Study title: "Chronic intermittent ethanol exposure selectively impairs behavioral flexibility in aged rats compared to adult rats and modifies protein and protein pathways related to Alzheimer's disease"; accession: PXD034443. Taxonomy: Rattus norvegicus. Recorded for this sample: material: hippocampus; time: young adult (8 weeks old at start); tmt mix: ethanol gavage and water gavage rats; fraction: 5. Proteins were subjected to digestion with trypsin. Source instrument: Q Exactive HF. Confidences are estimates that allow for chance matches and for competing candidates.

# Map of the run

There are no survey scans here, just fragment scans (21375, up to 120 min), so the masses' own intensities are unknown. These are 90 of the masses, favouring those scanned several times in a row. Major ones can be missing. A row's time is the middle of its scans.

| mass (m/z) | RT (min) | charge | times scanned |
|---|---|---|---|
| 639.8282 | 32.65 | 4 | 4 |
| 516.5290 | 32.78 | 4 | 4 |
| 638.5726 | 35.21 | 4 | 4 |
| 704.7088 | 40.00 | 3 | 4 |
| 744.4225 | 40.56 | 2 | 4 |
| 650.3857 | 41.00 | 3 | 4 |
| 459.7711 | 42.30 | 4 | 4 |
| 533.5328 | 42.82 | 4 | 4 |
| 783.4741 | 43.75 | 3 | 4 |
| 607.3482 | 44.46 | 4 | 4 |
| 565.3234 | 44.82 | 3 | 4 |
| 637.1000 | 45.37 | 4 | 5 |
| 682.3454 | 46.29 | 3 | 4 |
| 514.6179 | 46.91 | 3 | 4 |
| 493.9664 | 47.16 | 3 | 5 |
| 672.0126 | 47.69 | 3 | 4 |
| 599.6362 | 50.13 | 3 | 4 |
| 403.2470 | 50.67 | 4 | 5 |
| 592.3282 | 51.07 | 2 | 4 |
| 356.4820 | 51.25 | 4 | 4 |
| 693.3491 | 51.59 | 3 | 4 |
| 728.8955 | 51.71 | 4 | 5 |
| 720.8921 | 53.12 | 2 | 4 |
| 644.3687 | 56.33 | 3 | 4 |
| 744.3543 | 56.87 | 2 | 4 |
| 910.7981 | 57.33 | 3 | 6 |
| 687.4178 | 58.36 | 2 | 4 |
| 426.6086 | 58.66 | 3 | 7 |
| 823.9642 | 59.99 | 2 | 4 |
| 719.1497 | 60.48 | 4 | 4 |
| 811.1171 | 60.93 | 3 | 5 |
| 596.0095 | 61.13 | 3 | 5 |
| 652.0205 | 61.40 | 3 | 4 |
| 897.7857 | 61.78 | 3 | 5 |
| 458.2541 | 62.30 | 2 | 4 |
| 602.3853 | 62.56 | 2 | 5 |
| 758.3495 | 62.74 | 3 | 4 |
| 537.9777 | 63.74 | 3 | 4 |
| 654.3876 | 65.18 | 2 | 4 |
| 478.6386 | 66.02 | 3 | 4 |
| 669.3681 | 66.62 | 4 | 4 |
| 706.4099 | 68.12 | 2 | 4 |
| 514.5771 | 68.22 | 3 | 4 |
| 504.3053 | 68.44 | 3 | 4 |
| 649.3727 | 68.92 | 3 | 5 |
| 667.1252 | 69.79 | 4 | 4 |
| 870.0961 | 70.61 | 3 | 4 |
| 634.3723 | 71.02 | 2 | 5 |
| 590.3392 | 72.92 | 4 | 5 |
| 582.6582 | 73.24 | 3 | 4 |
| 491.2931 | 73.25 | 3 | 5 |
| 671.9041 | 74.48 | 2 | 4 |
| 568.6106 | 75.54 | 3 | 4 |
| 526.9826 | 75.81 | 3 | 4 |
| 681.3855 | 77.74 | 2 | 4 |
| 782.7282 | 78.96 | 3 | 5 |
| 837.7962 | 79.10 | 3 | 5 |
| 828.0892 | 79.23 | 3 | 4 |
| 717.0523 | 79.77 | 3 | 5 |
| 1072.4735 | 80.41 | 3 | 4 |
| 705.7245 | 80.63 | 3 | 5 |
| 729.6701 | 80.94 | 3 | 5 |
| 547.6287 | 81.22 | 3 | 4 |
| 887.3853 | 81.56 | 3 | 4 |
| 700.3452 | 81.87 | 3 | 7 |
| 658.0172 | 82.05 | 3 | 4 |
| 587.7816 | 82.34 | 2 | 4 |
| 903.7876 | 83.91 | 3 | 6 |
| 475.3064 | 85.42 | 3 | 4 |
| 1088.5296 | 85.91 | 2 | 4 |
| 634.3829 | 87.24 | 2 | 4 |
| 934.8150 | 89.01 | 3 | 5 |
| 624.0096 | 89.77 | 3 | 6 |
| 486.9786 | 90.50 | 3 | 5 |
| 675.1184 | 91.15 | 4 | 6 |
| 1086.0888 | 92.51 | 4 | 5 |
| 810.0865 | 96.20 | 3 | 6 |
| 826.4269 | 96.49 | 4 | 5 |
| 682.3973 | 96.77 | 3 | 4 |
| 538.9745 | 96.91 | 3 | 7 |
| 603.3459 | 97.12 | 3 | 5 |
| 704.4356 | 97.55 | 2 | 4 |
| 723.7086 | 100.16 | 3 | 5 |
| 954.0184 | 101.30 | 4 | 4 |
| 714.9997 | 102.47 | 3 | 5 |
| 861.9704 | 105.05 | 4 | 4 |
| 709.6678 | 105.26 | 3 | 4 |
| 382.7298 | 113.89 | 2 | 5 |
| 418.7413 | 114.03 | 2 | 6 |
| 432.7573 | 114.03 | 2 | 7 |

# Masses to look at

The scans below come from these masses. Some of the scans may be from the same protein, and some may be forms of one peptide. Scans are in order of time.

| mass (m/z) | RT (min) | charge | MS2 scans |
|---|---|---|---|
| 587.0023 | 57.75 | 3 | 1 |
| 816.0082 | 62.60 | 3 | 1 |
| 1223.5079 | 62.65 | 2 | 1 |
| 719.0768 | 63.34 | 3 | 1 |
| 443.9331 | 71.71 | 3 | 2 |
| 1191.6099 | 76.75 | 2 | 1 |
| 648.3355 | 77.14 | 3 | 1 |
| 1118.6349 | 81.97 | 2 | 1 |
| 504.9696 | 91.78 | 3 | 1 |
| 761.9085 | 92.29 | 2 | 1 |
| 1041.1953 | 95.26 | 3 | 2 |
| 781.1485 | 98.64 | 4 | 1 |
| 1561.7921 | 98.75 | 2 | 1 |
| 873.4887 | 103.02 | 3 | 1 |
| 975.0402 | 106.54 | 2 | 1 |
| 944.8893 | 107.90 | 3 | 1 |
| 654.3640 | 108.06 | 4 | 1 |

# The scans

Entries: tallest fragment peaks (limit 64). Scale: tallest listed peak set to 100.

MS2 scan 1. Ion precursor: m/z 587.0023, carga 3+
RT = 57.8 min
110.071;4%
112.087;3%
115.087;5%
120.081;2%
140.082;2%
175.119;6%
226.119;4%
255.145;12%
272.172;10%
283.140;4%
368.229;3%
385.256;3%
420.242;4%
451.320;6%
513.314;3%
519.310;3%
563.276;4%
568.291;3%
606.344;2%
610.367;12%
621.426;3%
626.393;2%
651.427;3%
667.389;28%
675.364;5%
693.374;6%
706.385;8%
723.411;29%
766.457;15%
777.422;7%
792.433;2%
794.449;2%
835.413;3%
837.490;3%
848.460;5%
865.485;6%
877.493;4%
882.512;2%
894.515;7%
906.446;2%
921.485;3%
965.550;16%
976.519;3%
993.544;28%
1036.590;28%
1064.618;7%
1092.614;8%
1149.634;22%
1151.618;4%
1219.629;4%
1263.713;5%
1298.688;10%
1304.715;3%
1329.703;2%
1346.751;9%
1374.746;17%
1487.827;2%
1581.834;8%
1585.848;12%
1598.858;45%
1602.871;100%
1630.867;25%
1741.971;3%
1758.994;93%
Assignments:
  175.119 y1 +R
  272.172 y2 +P
  385.256 y3 +I
  513.314 y4 +Q
  610.367 y5 +P
  667.389 y6 +G
  766.457 y7 +V
  894.515 y8 +Q
  965.550 y9 +A
  1036.590 y10 +A
  1151.618 y11 +D
  1298.688 y12 +F
  723.411 b3 +[TMTpro]-RFD
  794.449 b4 +A
  865.485 b5 +A
  993.544 b6 +Q
  1092.614 b7 +V
  1149.634 b8 +G
  1374.746 b10 +PQ
  1487.827 b11 +I
  255.145 y2-NH3
  368.229 y3-NH3
  877.493 y8-NH3
  706.385 b3-NH3
  777.422 b4-NH3
  848.460 b5-NH3
  976.519 b6-NH3
  837.490 a5
  1064.618 a7
  1346.751 a10
  1758.994 parent
  226.119 internal-PQ
  283.140 internal-GPQ
  112.087 immonium R-NH3
  120.081 immonium F
Assignment: [TMTpro]-RFDAAQVGPQIPR (confident)
Protein: F-box/LRR-repeat protein 15 (Fbxl15, D4ABB4)

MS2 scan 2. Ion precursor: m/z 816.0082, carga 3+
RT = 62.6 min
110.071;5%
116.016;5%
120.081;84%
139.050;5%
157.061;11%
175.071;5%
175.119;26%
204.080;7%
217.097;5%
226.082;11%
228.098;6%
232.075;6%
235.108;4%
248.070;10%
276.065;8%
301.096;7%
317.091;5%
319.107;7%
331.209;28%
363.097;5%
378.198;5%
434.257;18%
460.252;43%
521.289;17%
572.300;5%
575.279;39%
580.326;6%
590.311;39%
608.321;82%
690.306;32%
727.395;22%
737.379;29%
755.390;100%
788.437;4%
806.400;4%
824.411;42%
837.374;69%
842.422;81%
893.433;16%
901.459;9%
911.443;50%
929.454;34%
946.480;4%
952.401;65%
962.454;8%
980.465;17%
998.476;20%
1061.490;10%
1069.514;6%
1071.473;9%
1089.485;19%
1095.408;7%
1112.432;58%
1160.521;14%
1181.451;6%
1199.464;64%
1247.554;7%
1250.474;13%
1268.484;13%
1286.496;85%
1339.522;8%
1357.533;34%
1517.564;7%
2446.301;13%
Assignments:
  175.119 y1 +R
  331.209 y3 +GV
  460.252 y4 +E
  575.279 y5 +D
  690.306 y6 +D
  837.374 y7 +F
  952.401 y8 +D
  1112.432 y9 +C[Carbamidomethyl]
  1199.464 y10 +S
  1286.496 y11 +S
  1357.533 y12 +A
  1517.564 y13 +C[Carbamidomethyl]
  434.257 b1 +[TMTpro]-E
  521.289 b2 +S
  608.321 b3 +S
  755.390 b4 +F
  842.422 b5 +S
  929.454 b6 +S
  1089.485 b7 +C[Carbamidomethyl]
  1160.521 b8 +A
  1247.554 b9 +S
  1095.408 y9-NH3
  1181.451 y10-H2O
  1268.484 y11-H2O
  1339.522 y12-H2O
  590.311 b3-H2O
  737.379 b4-H2O
  824.411 b5-H2O
  911.443 b6-H2O
  1071.473 b7-H2O
  580.326 a3
  727.395 a4
  901.459 a6
  1061.490 a7
  157.061 internal-SS-H2O
  175.071 internal-SS
  204.080 internal-C[Carbamidomethyl]A-CO
  217.097 internal-SF-H2O
  232.075 internal-C[Carbamidomethyl]A
  235.108 internal-SF
  248.070 internal-SC[Carbamidomethyl]
  276.065 internal-C[Carbamidomethyl]D
  301.096 internal-SC[Carbamidomethyl]A-H2O
  319.107 internal-SC[Carbamidomethyl]A
  363.097 internal-SC[Carbamidomethyl]D
  120.081 immonium F
Assignment: [TMTpro]-ESSFSSC[Carbamidomethyl]ASSC[Carbamidomethyl]DFDDEGVR (confident)
Protein: Leucine carboxyl methyltransferase 1 (Lcmt1, Q6P4Z6)

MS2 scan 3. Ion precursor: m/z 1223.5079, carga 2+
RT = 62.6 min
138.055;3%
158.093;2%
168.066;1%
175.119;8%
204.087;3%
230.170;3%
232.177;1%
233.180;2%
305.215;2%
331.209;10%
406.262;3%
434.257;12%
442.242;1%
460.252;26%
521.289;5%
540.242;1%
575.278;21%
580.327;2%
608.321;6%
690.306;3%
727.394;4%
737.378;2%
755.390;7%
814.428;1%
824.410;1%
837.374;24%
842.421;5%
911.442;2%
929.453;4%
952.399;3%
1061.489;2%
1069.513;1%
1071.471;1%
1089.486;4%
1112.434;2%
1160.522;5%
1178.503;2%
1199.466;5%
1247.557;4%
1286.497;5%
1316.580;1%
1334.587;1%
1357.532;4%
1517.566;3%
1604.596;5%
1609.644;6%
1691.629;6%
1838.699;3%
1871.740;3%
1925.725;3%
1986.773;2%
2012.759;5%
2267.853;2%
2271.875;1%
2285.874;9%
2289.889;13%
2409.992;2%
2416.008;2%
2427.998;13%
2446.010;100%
The same neutral mass as scan 2, in a different charge state and at about the same time. Recurring here: scan 2's y6, y7, y8, y9, y10, y11, y12 and y13.
Assignments:
  175.119 y1 +R
  331.209 y3 +GV
  460.252 y4 +E
  575.278 y5 +D
  690.306 y6 +D
  837.374 y7 +F
  952.399 y8 +D
  1112.434 y9 +C[Carbamidomethyl]
  1199.466 y10 +S
  1286.497 y11 +S
  1357.532 y12 +A
  1517.566 y13 +C[Carbamidomethyl]
  1604.596 y14 +S
  1691.629 y15 +S
  1838.699 y16 +F
  1925.725 y17 +S
  2012.759 y18 +S
  434.257 b1 +[TMTpro]-E
  521.289 b2 +S
  608.321 b3 +S
  755.390 b4 +F
  842.421 b5 +S
  929.453 b6 +S
  1089.486 b7 +C[Carbamidomethyl]
  1160.522 b8 +A
  1247.557 b9 +S
  1334.587 b10 +S
  1609.644 b12 +C[Carbamidomethyl]D
  1871.740 b14 +FD
  1986.773 b15 +D
  158.093 y1-NH3
  442.242 y4-H2O
  737.378 b4-H2O
  824.410 b5-H2O
  911.442 b6-H2O
  1071.471 b7-H2O
  1316.580 b10-H2O
  406.262 a1
  580.327 a3
  727.394 a4
  814.428 a5
  1061.489 a7
  2446.010 parent
  305.215 whole tag
Assignment: [TMTpro]-ESSFSSC[Carbamidomethyl]ASSC[Carbamidomethyl]DFDDEGVR (confident)
Protein: Leucine carboxyl methyltransferase 1 (Lcmt1, Q6P4Z6)

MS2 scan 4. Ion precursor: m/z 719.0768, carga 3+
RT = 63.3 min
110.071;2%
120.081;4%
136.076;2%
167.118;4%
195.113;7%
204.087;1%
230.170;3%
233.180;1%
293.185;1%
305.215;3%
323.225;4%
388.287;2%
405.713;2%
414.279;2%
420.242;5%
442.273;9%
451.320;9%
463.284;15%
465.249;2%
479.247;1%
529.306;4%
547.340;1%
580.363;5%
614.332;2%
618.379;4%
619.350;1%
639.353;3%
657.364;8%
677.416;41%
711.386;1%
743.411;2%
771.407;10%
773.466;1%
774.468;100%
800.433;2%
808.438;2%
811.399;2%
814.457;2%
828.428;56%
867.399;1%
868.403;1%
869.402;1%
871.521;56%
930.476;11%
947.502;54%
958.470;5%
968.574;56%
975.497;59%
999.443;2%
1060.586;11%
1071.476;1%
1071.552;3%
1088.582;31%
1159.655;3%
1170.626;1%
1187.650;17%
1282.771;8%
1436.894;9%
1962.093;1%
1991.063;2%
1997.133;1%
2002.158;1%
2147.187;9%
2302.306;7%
Assignments:
  451.320 y1 +K[TMTpro]
  580.363 y2 +E
  677.416 y3 +P
  774.468 y4 +P
  871.521 y5 +P
  968.574 y6 +P
  442.273 b1 +[TMTpro]-H
  529.306 b2 +S
  657.364 b3 +Q
  771.407 b4 +N
  828.428 b5 +G
  975.497 b6 +F
  1088.582 b7 +I
  1187.650 b8 +V
  639.353 b3-H2O
  811.399 b5-NH3
  405.713 b5-H2O^2+
  958.470 b6-NH3
  479.247 b6-H2O^2+
  1071.552 b7-NH3
  1170.626 b8-NH3
  414.279 a1
  743.411 a4
  800.433 a5
  947.502 a6
  1060.586 a7
  1159.655 a8
  167.118 internal-PP-CO
  195.113 internal-PP
  110.071 immonium H
  120.081 immonium F
  305.215 whole tag
Assignment: [TMTpro]-HSQNGFIVPPPPEK[TMTpro] (confident)
Protein: Sorting nexin-1 (Snx1, Q99N27)

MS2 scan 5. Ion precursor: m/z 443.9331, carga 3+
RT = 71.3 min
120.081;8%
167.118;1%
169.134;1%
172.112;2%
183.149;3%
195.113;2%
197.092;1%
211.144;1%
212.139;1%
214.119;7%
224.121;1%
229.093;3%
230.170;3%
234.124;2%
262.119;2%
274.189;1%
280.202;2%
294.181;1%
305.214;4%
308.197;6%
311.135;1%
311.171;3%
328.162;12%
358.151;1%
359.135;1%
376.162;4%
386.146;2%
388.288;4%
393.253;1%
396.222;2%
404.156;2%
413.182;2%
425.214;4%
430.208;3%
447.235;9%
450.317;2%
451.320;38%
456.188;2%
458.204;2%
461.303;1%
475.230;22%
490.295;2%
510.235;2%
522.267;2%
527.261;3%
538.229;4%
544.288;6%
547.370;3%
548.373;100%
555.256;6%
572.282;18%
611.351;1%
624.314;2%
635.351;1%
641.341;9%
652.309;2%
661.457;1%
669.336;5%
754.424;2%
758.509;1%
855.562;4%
Assignments:
  451.320 y1 +K[TMTpro]
  548.373 y2 +P
  661.457 y3 +L
  758.509 y4 +P
  855.562 y5 +P
  214.119 b2 +VN
  328.162 b3 +N
  475.230 b4 +F
  572.282 b5 +P
  669.336 b6 +P
  197.092 b2-NH3
  311.135 b3-NH3
  458.204 b4-NH3
  555.256 b5-NH3
  652.309 b6-NH3
  447.235 a4
  544.288 a5
  641.341 a6
  167.118 internal-PP-CO
  183.149 internal-PL-CO
  195.113 internal-PP
  211.144 internal-PL
  229.093 internal-NN
  234.124 internal-NF-CO
  262.119 internal-NF
  308.197 internal-PPL
  376.162 internal-NNF
  120.081 immonium F
  305.214 whole tag
Assignment: VNNFPPLPK[TMTpro] (confident)
Protein: Secretory carrier-associated membrane protein 5 (Scamp5, Q9JKE3)

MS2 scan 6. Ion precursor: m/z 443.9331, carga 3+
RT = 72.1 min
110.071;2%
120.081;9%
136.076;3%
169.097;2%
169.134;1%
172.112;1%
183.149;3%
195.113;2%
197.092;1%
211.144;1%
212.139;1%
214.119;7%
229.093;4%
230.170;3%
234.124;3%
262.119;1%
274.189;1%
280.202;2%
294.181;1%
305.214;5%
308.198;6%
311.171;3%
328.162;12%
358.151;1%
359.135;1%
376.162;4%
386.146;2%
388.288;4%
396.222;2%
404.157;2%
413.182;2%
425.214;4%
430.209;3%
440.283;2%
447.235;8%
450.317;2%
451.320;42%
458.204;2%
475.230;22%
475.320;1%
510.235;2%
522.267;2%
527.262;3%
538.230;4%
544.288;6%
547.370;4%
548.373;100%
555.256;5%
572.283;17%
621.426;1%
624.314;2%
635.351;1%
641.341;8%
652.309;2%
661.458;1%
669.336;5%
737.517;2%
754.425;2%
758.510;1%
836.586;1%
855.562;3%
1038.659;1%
The same precursor as scan 5. The peaks in common include scan 5's b4, b5, b6, y1, y2, y3, y4 and y5.
Assignments:
  451.320 y1 +K[TMTpro]
  548.373 y2 +P
  661.458 y3 +L
  758.510 y4 +P
  855.562 y5 +P
  214.119 b2 +VN
  328.162 b3 +N
  475.230 b4 +F
  572.283 b5 +P
  669.336 b6 +P
  197.092 b2-NH3
  458.204 b4-NH3
  555.256 b5-NH3
  652.309 b6-NH3
  447.235 a4
  544.288 a5
  641.341 a6
  183.149 internal-PL-CO
  195.113 internal-PP
  211.144 internal-PL
  229.093 internal-NN
  234.124 internal-NF-CO
  262.119 internal-NF
  308.198 internal-PPL
  376.162 internal-NNF
  120.081 immonium F
  305.214 whole tag
Assignment: VNNFPPLPK[TMTpro] (confident)
Protein: Secretory carrier-associated membrane protein 5 (Scamp5, Q9JKE3)

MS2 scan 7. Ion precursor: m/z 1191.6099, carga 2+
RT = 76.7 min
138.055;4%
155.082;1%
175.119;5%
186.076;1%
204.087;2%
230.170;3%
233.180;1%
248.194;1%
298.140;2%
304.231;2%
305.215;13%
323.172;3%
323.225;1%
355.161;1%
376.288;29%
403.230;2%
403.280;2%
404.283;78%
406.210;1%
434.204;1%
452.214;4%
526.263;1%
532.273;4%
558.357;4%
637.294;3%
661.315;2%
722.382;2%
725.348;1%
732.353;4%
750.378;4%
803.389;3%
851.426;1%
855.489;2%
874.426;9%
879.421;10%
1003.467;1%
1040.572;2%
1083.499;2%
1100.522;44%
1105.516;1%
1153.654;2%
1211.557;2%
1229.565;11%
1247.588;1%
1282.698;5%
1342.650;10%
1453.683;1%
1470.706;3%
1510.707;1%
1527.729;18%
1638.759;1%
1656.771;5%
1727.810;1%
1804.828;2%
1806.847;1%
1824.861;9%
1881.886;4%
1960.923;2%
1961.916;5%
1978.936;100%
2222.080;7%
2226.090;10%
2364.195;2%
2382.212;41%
Assignments:
  175.119 y1 +R
  403.230 y3 +VE
  532.273 y4 +E
  661.315 y5 +E
  732.353 y6 +A
  803.389 y7 +A
  874.426 y8 +A
  1003.467 y9 +E
  1100.522 y10 +P
  1229.565 y11 +E
  1342.650 y12 +L
  1470.706 y13 +Q
  1527.729 y14 +G
  1656.771 y15 +E
  1727.810 y16 +A
  1824.861 y17 +P
  1881.886 y18 +G
  1978.936 y19 +P
  404.283 b1 +[TMTpro]-V
  558.357 b3 +PG
  855.489 b6 +PAE
  1040.572 b8 +GQ
  1153.654 b9 +L
  1282.698 b10 +E
  1083.499 y10-NH3
  1211.557 y11-H2O
  1453.683 y13-NH3
  1510.707 y14-NH3
  1638.759 y15-H2O
  1806.847 y17-H2O
  1960.923 y19-H2O
  1961.916 y19-NH3
  376.288 a1
  2382.212 parent
  155.082 internal-PG
  298.140 internal-PAE
  323.172 internal-PGPA
  355.161 internal-GPAE
  452.214 internal-PGPAE
  305.215 whole tag
Assignment: [TMTpro]-VPGPAEGQLEPEAAAEEVER (confident)
Protein: Transmembrane protein 132A (Tmem132a, Q80WF4)

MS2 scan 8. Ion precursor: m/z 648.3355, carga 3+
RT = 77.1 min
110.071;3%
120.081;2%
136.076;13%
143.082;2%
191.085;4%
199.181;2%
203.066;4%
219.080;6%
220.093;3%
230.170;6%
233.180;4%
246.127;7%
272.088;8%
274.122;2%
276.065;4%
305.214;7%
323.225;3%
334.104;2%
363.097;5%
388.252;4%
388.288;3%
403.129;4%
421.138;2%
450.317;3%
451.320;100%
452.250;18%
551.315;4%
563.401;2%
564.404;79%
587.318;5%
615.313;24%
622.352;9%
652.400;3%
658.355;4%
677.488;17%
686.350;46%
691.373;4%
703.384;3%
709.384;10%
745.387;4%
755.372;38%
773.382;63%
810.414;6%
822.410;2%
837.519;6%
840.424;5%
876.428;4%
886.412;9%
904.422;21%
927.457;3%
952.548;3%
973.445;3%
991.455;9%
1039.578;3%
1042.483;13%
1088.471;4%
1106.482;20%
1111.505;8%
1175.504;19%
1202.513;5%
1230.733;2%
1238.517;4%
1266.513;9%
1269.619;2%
Assignments:
  451.320 y1 +K[TMTpro]
  564.404 y2 +I
  677.488 y3 +L
  837.519 y4 +C[Carbamidomethyl]
  952.548 y5 +D
  1039.578 y6 +S
  452.250 b1 +[TMTpro]-M[Oxidation]
  615.313 b2 +Y
  686.350 b3 +A
  773.382 b4 +S
  904.422 b5 +M
  991.455 b6 +S
  1106.482 b7 +D
  1266.513 b8 +C[Carbamidomethyl]
  551.315 b2-CH4SO
  622.352 b3-CH4SO
  709.384 b4-CH4SO
  755.372 b4-H2O
  840.424 b5-CH4SO
  886.412 b5-H2O
  927.457 b6-CH4SO
  973.445 b6-H2O
  1042.483 b7-CH4SO
  1088.471 b7-H2O
  1202.513 b8-CH4SO
  587.318 a2
  658.355 a3
  745.387 a4
  876.428 a5
  1238.517 a8
  191.085 internal-SM-CO
  203.066 internal-SD
  219.080 internal-SM
  246.127 internal-C[Carbamidomethyl]L-CO
  274.122 internal-C[Carbamidomethyl]L
  276.065 internal-DC[Carbamidomethyl]
  334.104 internal-MSD
  363.097 internal-SDC[Carbamidomethyl]
  421.138 internal-SMSD
  136.076 immonium Y
  305.214 whole tag
Assignment: [TMTpro]-M[Oxidation]YASMSDC[Carbamidomethyl]LIK[TMTpro] (confident)
Protein: Mitochondrial glutamate carrier 1 (Slc25a22, A0A0G2K5L2)

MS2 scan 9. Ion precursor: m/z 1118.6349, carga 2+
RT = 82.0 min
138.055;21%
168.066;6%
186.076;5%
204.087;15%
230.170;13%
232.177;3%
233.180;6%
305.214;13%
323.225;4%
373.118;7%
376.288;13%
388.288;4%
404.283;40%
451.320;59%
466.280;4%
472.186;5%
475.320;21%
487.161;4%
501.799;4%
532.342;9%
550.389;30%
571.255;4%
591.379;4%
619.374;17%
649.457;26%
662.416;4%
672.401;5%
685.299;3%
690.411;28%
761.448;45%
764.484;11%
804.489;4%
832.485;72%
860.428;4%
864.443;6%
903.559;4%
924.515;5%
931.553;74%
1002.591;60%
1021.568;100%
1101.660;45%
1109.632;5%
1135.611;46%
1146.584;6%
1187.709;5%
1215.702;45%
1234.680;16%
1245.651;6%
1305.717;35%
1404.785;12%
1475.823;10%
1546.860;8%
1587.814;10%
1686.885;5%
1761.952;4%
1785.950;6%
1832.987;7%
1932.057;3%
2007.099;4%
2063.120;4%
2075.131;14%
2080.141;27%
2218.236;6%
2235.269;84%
Assignments:
  451.320 y1 +K[TMTpro]
  550.389 y2 +V
  649.457 y3 +V
  764.484 y4 +D
  924.515 y5 +C[Carbamidomethyl]
  1021.568 y6 +P
  1135.611 y7 +N
  1234.680 y8 +V
  1305.717 y9 +A
  1404.785 y10 +V
  1475.823 y11 +A
  1546.860 y12 +A
  1761.952 y15 +GSA
  1832.987 y16 +A
  404.283 b1 +[TMTpro]-V
  475.320 b2 +A
  532.342 b3 +G
  619.374 b4 +S
  690.411 b5 +A
  761.448 b6 +A
  832.485 b7 +A
  931.553 b8 +V
  1002.591 b9 +A
  1101.660 b10 +V
  1215.702 b11 +N
  1587.814 b14 +PC[Carbamidomethyl]D
  1686.885 b15 +V
  1785.950 b16 +V
  672.401 b5-H2O
  376.288 a1
  591.379 a4
  662.416 a5
  804.489 a7
  903.559 a8
  1187.709 a11
  1109.632 parent-H2O^2+
  373.118 internal-PC[Carbamidomethyl]D
  472.186 internal-PC[Carbamidomethyl]DV
  487.161 internal-NPC[Carbamidomethyl]D
  571.255 internal-PC[Carbamidomethyl]DVV
  305.214 whole tag
Assignment: [TMTpro]-VAGSAAAVAVNPC[Carbamidomethyl]DVVK[TMTpro] (confident)
Protein: Mitochondrial glutamate carrier 1 (Slc25a22, A0A0G2K5L2)

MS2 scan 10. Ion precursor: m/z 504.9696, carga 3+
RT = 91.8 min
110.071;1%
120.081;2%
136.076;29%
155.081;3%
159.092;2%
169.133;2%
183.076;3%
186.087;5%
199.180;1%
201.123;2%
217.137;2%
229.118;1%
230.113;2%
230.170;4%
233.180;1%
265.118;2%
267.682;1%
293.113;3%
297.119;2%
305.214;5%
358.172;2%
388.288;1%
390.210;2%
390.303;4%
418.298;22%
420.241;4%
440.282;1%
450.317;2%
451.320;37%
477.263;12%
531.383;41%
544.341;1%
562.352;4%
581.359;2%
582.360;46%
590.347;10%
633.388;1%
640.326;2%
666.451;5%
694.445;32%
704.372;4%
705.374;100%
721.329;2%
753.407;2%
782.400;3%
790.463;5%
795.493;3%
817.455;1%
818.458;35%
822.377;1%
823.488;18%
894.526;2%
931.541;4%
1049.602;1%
Assignments:
  451.320 y1 +K[TMTpro]
  582.360 y2 +M
  440.282 y5^2+ +ALL
  705.374 b4
  818.458 b5 +L
  931.541 b6 +L
  790.463 a5
  305.214 whole tag
Assignment: [TMTpro]-EEAALLMK[TMTpro] (fairly confident)
Protein: Tetratricopeptide repeat and ankyrin repeat containing 1 (Trank1, D3ZSG2)

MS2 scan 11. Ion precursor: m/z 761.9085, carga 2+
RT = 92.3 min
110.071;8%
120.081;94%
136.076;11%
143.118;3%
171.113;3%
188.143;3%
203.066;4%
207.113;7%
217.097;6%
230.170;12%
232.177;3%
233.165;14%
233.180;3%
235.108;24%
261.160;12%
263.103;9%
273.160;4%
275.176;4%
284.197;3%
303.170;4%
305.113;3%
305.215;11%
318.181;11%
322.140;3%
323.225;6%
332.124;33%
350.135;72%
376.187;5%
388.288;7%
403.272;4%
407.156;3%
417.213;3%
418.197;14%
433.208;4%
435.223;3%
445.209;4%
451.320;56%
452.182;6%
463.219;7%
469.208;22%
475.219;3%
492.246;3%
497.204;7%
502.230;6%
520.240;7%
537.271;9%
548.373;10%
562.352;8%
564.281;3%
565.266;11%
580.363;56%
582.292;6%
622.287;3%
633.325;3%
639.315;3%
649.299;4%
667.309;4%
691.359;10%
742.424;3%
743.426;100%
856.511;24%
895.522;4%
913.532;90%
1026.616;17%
Assignments:
  451.320 y1 +K[TMTpro]
  580.363 y2 +E
  743.426 y3 +Y
  856.511 y4 +L
  913.532 y5 +G
  1026.616 y6 +L
  235.108 b2 +FS
  350.135 b3 +D
  497.204 b4 +F
  667.309 b6 +LG
  562.352 y2-H2O
  895.522 y5-H2O
  217.097 b2-H2O
  332.124 b3-H2O
  649.299 b6-H2O
  207.113 a2
  322.140 a3
  469.208 a4
  639.315 a6
  143.118 internal-LG-CO
  171.113 internal-LG
  203.066 internal-SD
  233.165 internal-FL-CO
  261.160 internal-FL
  263.103 internal-DF
  284.197 internal-LGL
  318.181 internal-FLG
  376.187 internal-DFL
  433.208 internal-DFLG
  463.219 internal-SDFL
  120.081 immonium F
  136.076 immonium Y
  305.215 whole tag
Assignment: FSDFLGLYEK[TMTpro] (confident)
Protein: Sorting nexin-1 (Snx1, Q99N27)

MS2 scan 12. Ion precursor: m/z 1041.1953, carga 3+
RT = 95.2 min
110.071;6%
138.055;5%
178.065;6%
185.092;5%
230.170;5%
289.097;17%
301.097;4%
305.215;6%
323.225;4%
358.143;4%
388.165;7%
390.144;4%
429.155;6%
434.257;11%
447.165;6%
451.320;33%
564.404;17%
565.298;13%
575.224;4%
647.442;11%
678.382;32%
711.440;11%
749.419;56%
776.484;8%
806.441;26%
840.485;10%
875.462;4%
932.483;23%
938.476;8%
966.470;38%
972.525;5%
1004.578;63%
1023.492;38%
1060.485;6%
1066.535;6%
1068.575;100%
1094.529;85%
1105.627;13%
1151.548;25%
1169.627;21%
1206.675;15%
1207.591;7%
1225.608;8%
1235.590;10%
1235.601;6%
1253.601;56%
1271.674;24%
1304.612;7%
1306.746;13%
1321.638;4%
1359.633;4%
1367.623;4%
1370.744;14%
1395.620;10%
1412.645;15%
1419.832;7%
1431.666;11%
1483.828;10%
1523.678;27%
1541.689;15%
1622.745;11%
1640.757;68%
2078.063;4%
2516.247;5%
Assignments:
  451.320 y1 +K[TMTpro]
  564.404 y2 +L
  711.440 y3 +M[Oxidation]
  840.485 y4 +E
  1068.575 y6 +PM
  1169.627 y7 +T
  434.257 b1 +[TMTpro]-E
  565.298 b2 +M
  678.382 b3 +L
  749.419 b4 +A
  806.441 b5 +G
  966.470 b6 +C[Carbamidomethyl]
  1023.492 b7 +G
  1094.529 b8 +A
  1151.548 b9 +G
  647.442 y3-CH4SO
  776.484 y4-CH4SO
  1004.578 y6-CH4SO
  1105.627 y7-CH4SO
  1206.675 y8-CH4SO
  1622.745 b13-NH3
  938.476 a6
  1066.535 a8
  289.097 internal-C[Carbamidomethyl]Q
  358.143 internal-PME
  388.165 internal-C[Carbamidomethyl]QV
  390.144 internal-TC[Carbamidomethyl]Q
  447.165 internal-GTC[Carbamidomethyl]Q
  305.215 whole tag
Assignment: [TMTpro]-EMLAGC[Carbamidomethyl]GAGTC[Carbamidomethyl]QVIVTTPMEM[Oxidation]LK[TMTpro] (confident)
Protein: Mitochondrial glutamate carrier 1 (Slc25a22, A0A0G2K5L2)

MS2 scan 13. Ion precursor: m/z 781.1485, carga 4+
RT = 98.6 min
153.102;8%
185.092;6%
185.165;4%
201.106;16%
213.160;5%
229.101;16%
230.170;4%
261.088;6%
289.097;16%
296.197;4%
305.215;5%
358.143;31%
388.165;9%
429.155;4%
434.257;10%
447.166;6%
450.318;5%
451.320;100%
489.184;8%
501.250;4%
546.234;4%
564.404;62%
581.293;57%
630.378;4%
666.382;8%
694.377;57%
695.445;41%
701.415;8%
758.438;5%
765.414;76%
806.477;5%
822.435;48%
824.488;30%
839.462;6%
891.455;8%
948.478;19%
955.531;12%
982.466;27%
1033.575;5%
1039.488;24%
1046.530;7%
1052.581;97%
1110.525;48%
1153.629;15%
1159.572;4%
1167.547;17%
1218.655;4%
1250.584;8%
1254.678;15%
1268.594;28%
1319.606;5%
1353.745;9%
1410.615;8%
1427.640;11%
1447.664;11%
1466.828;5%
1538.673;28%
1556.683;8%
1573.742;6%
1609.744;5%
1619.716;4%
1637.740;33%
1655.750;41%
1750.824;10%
Same neutral mass as scan 12, in a different charge state, but 3 min later. A modification may sit on another residue here, which would move the fragments between the two sites. Recurring here: scan 12's b1, y1 and y2.
Assignments:
  451.320 y1 +K[TMTpro]
  564.404 y2 +L
  695.445 y3 +M
  824.488 y4 +E
  955.531 y5 +M
  1052.581 y6 +P
  1153.629 y7 +T
  1254.678 y8 +T
  1353.745 y9 +V
  1466.828 y10 +I
  434.257 b1 +[TMTpro]-E
  581.293 b2 +M[Oxidation]
  694.377 b3 +L
  765.414 b4 +A
  822.435 b5 +G
  982.466 b6 +C[Carbamidomethyl]
  1039.488 b7 +G
  1110.525 b8 +A
  1167.547 b9 +G
  1268.594 b10 +T
  1556.683 b12 +C[Carbamidomethyl]Q
  1655.750 b13 +V
  806.477 y4-H2O
  630.378 b3-CH4SO
  701.415 b4-CH4SO
  758.438 b5-CH4SO
  1046.530 b8-CH4SO
  1250.584 b10-H2O
  1410.615 b11-H2O
  1538.673 b12-H2O
  1637.740 b13-H2O
  1750.824 b14-H2O
  666.382 a3
  185.165 internal-VI-CO
  201.106 internal-PM-CO
  213.160 internal-VI
  229.101 internal-PM
  261.088 internal-ME
  289.097 internal-C[Carbamidomethyl]Q
  358.143 internal-PME
  388.165 internal-C[Carbamidomethyl]QV
  447.166 internal-GTC[Carbamidomethyl]Q
  489.184 internal-PMEM
  501.250 internal-C[Carbamidomethyl]QVI
  305.215 whole tag
Assignment: [TMTpro]-EM[Oxidation]LAGC[Carbamidomethyl]GAGTC[Carbamidomethyl]QVIVTTPMEMLK[TMTpro] (confident)
Protein: Mitochondrial glutamate carrier 1 (Slc25a22, A0A0G2K5L2)

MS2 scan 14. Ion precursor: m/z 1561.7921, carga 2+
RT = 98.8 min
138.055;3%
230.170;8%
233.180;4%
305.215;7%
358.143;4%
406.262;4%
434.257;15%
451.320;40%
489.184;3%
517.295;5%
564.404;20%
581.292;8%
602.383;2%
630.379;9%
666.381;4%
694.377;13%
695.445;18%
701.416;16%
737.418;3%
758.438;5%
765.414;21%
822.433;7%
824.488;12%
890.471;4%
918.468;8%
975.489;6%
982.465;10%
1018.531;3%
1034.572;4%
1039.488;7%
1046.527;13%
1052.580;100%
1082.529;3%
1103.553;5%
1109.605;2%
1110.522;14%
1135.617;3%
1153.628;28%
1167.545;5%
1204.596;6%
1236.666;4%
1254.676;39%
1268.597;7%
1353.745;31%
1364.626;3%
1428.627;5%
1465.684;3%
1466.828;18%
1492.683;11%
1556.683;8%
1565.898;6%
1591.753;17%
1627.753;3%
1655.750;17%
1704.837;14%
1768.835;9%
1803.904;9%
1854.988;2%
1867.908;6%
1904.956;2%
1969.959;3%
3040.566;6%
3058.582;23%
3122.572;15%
Assignments:
  451.320 y1 +K[TMTpro]
  564.404 y2 +L
  695.445 y3 +M
  824.488 y4 +E
  1052.580 y6 +PM
  1153.628 y7 +T
  1254.676 y8 +T
  1353.745 y9 +V
  1466.828 y10 +I
  1565.898 y11 +V
  434.257 b1 +[TMTpro]-E
  581.292 b2 +M[Oxidation]
  694.377 b3 +L
  765.414 b4 +A
  822.433 b5 +G
  982.465 b6 +C[Carbamidomethyl]
  1039.488 b7 +G
  1110.522 b8 +A
  1167.545 b9 +G
  1268.597 b10 +T
  1428.627 b11 +C[Carbamidomethyl]
  1556.683 b12 +Q
  1655.750 b13 +V
  1768.835 b14 +I
  1867.908 b15 +V
  1034.572 y6-H2O
  1135.617 y7-H2O
  1236.666 y8-H2O
  517.295 b2-CH4SO
  630.379 b3-CH4SO
  701.416 b4-CH4SO
  758.438 b5-CH4SO
  918.468 b6-CH4SO
  975.489 b7-CH4SO
  1046.527 b8-CH4SO
  1103.553 b9-CH4SO
  1204.596 b10-CH4SO
  1364.626 b11-CH4SO
  1492.683 b12-CH4SO
  1591.753 b13-CH4SO
  1704.837 b14-CH4SO
  1803.904 b15-CH4SO
  1904.956 b16-CH4SO
  406.262 a1
  666.381 a3
  737.418 a4
  1082.529 a8
  1627.753 a13
  358.143 internal-PME
  489.184 internal-PMEM
  305.215 whole tag
Assignment: [TMTpro]-EM[Oxidation]LAGC[Carbamidomethyl]GAGTC[Carbamidomethyl]QVIVTTPMEMLK[TMTpro] picked at isotope +1 (confident)
Protein: Mitochondrial glutamate carrier 1 (Slc25a22, A0A0G2K5L2)

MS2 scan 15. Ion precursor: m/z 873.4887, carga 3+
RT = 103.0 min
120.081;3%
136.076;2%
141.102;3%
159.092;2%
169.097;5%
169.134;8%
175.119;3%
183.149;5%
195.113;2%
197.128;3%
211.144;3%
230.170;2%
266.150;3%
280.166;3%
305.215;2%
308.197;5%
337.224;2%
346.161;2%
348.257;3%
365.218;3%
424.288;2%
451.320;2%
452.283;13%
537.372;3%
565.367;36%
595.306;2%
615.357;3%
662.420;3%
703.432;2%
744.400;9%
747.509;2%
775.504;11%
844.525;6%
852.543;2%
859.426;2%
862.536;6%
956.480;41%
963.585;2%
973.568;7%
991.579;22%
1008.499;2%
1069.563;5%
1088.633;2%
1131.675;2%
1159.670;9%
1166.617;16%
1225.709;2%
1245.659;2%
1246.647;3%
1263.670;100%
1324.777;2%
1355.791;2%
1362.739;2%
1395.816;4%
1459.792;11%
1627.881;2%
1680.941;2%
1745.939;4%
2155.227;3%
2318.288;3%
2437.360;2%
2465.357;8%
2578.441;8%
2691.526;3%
Assignments:
  175.119 y1 +R
  615.357 y5
  744.400 y6 +E
  859.426 y7 +N[Deamidated]
  956.480 y8 +P
  1069.563 y9 +I
  1166.617 y10 +P
  1263.670 y11 +P
  1362.739 y12 +V
  1459.792 y13 +P
  1627.881 y15 +PA
  452.283 b1 +[TMTpro]-F
  565.367 b2 +I
  662.420 b3 +P
  775.504 b4 +L
  862.536 b5 +S
  991.579 b6 +E
  1088.633 b7 +P
  1159.670 b8 +A
  1355.791 b10 +PV
  1245.659 y11-H2O
  1246.647 y11-NH3
  844.525 b5-H2O
  973.568 b6-H2O
  424.288 a1
  537.372 a2
  747.509 a4
  963.585 a6
  1131.675 a8
  141.102 internal-PA-CO
  169.097 internal-PA
  169.134 internal-PV-CO
  183.149 internal-IP-CO
  195.113 internal-PP
  197.128 internal-PV
  211.144 internal-IP
  266.150 internal-PAP
  308.197 internal-PPI
  365.218 internal-PAPV
  595.306 internal-PLSEPA
  120.081 immonium F
  305.215 whole tag
Assignment: [TMTpro]-FIPLSEPAPVPPIPN[Deamidated]EQQLAR (confident)
Protein: COP9 signalosome complex subunit 8 (Cops8, Q6P4Z9)

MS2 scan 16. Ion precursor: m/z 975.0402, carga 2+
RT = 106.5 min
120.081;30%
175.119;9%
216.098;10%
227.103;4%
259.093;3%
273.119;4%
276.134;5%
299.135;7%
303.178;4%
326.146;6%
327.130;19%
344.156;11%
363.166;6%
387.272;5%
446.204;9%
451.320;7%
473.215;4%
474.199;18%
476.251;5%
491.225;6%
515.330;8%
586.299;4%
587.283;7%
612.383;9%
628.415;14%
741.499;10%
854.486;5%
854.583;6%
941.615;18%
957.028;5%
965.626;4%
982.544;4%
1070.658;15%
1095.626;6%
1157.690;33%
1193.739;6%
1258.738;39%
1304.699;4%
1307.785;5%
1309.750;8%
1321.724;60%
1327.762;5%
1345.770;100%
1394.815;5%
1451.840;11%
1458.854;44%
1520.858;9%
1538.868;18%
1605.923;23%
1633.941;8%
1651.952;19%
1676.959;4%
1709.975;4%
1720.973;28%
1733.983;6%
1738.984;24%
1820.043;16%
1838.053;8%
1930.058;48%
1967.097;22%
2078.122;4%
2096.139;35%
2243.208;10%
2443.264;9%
Assignments:
  175.119 y1 +R
  387.272 y3 +LV
  515.330 y4 +Q
  628.415 y5 +L
  741.499 y6 +I
  854.583 y7 +L
  941.615 y8 +S
  1070.658 y9 +E
  1157.690 y10 +S
  1258.738 y11 +T
  1345.770 y12 +S
  1458.854 y13 +L
  1605.923 y14 +F
  1676.959 y15 +A
  1733.983 y16 +G
  216.098 b2 +QS
  273.119 b3 +G
  344.156 b4 +A
  491.225 b5 +F
  1327.762 y12-H2O
  326.146 b4-H2O
  327.130 b4-NH3
  473.215 b5-H2O
  474.199 b5-NH3
  586.299 b6-H2O
  587.283 b6-NH3
  276.134 internal-GAF
  363.166 internal-SGAF
  120.081 immonium F
Assignment: QSGAFLSTSESLILQLVR (confident)
Protein: Isochorismatase domain containing 2A (Isoc2a, A0A8I6GL72)

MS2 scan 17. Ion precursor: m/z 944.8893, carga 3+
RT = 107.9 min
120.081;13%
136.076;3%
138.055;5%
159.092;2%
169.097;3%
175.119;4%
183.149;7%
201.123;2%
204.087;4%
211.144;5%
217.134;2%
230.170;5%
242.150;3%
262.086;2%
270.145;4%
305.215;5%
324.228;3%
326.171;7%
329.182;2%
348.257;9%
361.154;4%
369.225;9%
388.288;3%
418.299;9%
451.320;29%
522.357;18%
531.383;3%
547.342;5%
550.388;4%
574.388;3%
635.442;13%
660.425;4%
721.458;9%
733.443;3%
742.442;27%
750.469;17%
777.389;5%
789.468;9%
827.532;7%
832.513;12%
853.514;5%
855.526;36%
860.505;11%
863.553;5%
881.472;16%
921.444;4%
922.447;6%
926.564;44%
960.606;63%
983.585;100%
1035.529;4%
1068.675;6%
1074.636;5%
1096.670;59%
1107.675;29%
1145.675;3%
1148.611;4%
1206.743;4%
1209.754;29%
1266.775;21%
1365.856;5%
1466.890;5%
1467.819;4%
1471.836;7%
Assignments:
  451.320 y1 +K[TMTpro]
  522.357 y2 +A
  635.442 y3 +L
  750.469 y4 +D
  863.553 y5 +I
  960.606 y6 +P
  1107.675 y7 +F
  1206.743 y8 +V
  1467.819 y10 +TC[Carbamidomethyl]
  418.299 b1 +[TMTpro]-L
  531.383 b2 +I
  742.442 b5 +N[Ammonia-loss]GG
  855.526 b6 +I
  926.564 b7 +A
  983.585 b8 +G
  1096.670 b9 +L
  1209.754 b10 +I
  1266.775 b11 +G
  1365.856 b12 +V
  1466.890 b13 +T
  733.443 y4-NH3
  827.532 a6
  1068.675 a9
  183.149 internal-PI-CO
  201.123 internal-VT
  211.144 internal-PI
  242.150 internal-GIA
  262.086 internal-TC[Carbamidomethyl]
  326.171 internal-PID
  361.154 internal-VTC[Carbamidomethyl]
  120.081 immonium F
  305.215 whole tag
Assignment: [TMTpro]-LIN[Ammonia-loss]GGIAGLIGVTC[Carbamidomethyl]VFPIDLAK[TMTpro] (leaning)
Protein: Mitochondrial glutamate carrier 1 (Slc25a22, A0A0G2K5L2), if the peptide is right

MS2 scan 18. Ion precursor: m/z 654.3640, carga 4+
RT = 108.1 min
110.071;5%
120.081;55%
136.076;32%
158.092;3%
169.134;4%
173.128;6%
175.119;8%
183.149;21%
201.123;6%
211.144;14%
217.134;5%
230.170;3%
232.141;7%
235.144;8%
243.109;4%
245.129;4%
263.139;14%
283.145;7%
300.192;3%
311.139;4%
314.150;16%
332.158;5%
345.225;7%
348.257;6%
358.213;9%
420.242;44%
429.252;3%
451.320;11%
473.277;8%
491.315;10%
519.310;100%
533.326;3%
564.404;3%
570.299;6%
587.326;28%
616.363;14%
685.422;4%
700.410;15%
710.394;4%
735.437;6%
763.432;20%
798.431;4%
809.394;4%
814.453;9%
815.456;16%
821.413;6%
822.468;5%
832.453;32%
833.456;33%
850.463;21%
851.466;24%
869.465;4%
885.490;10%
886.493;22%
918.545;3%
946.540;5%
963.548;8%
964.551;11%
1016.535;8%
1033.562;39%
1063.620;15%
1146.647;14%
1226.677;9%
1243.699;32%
Assignments:
  175.119 y1 +R
  232.141 y2 +G
  345.225 y3 +L
  587.326 y5 +NQ
  700.410 y6 +L
  814.453 y7 +N
  885.490 y8 +A
  420.242 b1 +[TMTpro]-D
  519.310 b2 +V
  616.363 b3 +P
  763.432 b4 +F
  850.463 b5 +S
  963.548 b6 +I
  158.092 y1-NH3
  570.299 y5-NH3
  832.453 b5-H2O
  491.315 a2
  735.437 a4
  822.468 a5
  173.128 internal-SI-CO
  183.149 internal-PL-CO
  201.123 internal-SI
  211.144 internal-PL
  217.134 internal-PF-CO
  235.144 internal-VY-CO
  243.109 internal-NQ
  245.129 internal-PF
  263.139 internal-VY
  283.145 internal-YF-CO
  300.192 internal-SIV
  311.139 internal-YF
  358.213 internal-FPL
  429.252 internal-PLFA
  120.081 immonium F
  136.076 immonium Y
  833.456 b5-H2O 13C
Assignment: [TMTpro]-DVPFSIVYFPLFANLNQLGR (confident)
Protein: Mitochondrial glutamate carrier 1 (Slc25a22, A0A0G2K5L2)

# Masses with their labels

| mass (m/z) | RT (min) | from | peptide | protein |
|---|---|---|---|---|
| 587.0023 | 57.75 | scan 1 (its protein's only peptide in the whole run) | [TMTpro]-RFDAAQVGPQIPR | Fbxl15 (rests on one peptide) |
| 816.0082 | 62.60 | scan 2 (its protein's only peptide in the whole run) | [TMTpro]-ESSFSSC[Carbamidomethyl]ASSC[Carbamidomethyl]DFDDEGVR | Lcmt1 (rests on one peptide) |
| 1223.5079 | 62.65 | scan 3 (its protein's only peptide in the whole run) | [TMTpro]-ESSFSSC[Carbamidomethyl]ASSC[Carbamidomethyl]DFDDEGVR | Lcmt1 (rests on one peptide) |
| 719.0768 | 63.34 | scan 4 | [TMTpro]-HSQNGFIVPPPPEK[TMTpro] | Snx1 |
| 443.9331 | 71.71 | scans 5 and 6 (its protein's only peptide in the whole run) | VNNFPPLPK[TMTpro] | Scamp5 (rests on one peptide) |
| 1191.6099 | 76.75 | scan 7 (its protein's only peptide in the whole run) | [TMTpro]-VPGPAEGQLEPEAAAEEVER | Tmem132a (rests on one peptide) |
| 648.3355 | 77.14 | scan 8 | [TMTpro]-M[Oxidation]YASMSDC[Carbamidomethyl]LIK[TMTpro] | Slc25a22 |
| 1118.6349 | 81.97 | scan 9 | [TMTpro]-VAGSAAAVAVNPC[Carbamidomethyl]DVVK[TMTpro] | Slc25a22 |
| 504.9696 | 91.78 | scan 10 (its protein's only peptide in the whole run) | [TMTpro]-EEAALLMK[TMTpro] | Trank1 (rests on one peptide) |
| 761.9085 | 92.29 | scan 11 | FSDFLGLYEK[TMTpro] | Snx1 |
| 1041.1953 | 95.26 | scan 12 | [TMTpro]-EMLAGC[Carbamidomethyl]GAGTC[Carbamidomethyl]QVIVTTPMEM[Oxidation]LK[TMTpro] | Slc25a22 |
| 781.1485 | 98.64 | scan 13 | [TMTpro]-EM[Oxidation]LAGC[Carbamidomethyl]GAGTC[Carbamidomethyl]QVIVTTPMEMLK[TMTpro] | Slc25a22 |
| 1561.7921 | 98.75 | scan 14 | [TMTpro]-EM[Oxidation]LAGC[Carbamidomethyl]GAGTC[Carbamidomethyl]QVIVTTPMEMLK[TMTpro] picked at isotope +1 | Slc25a22 |
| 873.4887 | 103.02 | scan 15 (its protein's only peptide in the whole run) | [TMTpro]-FIPLSEPAPVPPIPN[Deamidated]EQQLAR | Cops8 (rests on one peptide) |
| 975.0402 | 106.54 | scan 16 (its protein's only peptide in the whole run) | QSGAFLSTSESLILQLVR | Isoc2a (rests on one peptide) |
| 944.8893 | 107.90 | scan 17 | [TMTpro]-LIN[Ammonia-loss]GGIAGLIGVTC[Carbamidomethyl]VFPIDLAK[TMTpro] (uncertain) | Slc25a22, if the peptide is right |
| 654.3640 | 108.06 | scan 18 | [TMTpro]-DVPFSIVYFPLFANLNQLGR | Slc25a22 |

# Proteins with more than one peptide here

- Scans 4 and 11: 2 peptides of Sorting nexin-1 (Snx1, Q99N27). These scans cover residues 187-196 and 201-214 of its 522 residues.
- Scans 8, 9, 12, 13, 14 and 18: 4 peptides of Mitochondrial glutamate carrier 1 (Slc25a22, A0A0G2K5L2). These scans cover residues 45-55, 106-128, 197-216 and 234-250 of its 323 residues. Scan 17 may belong here too.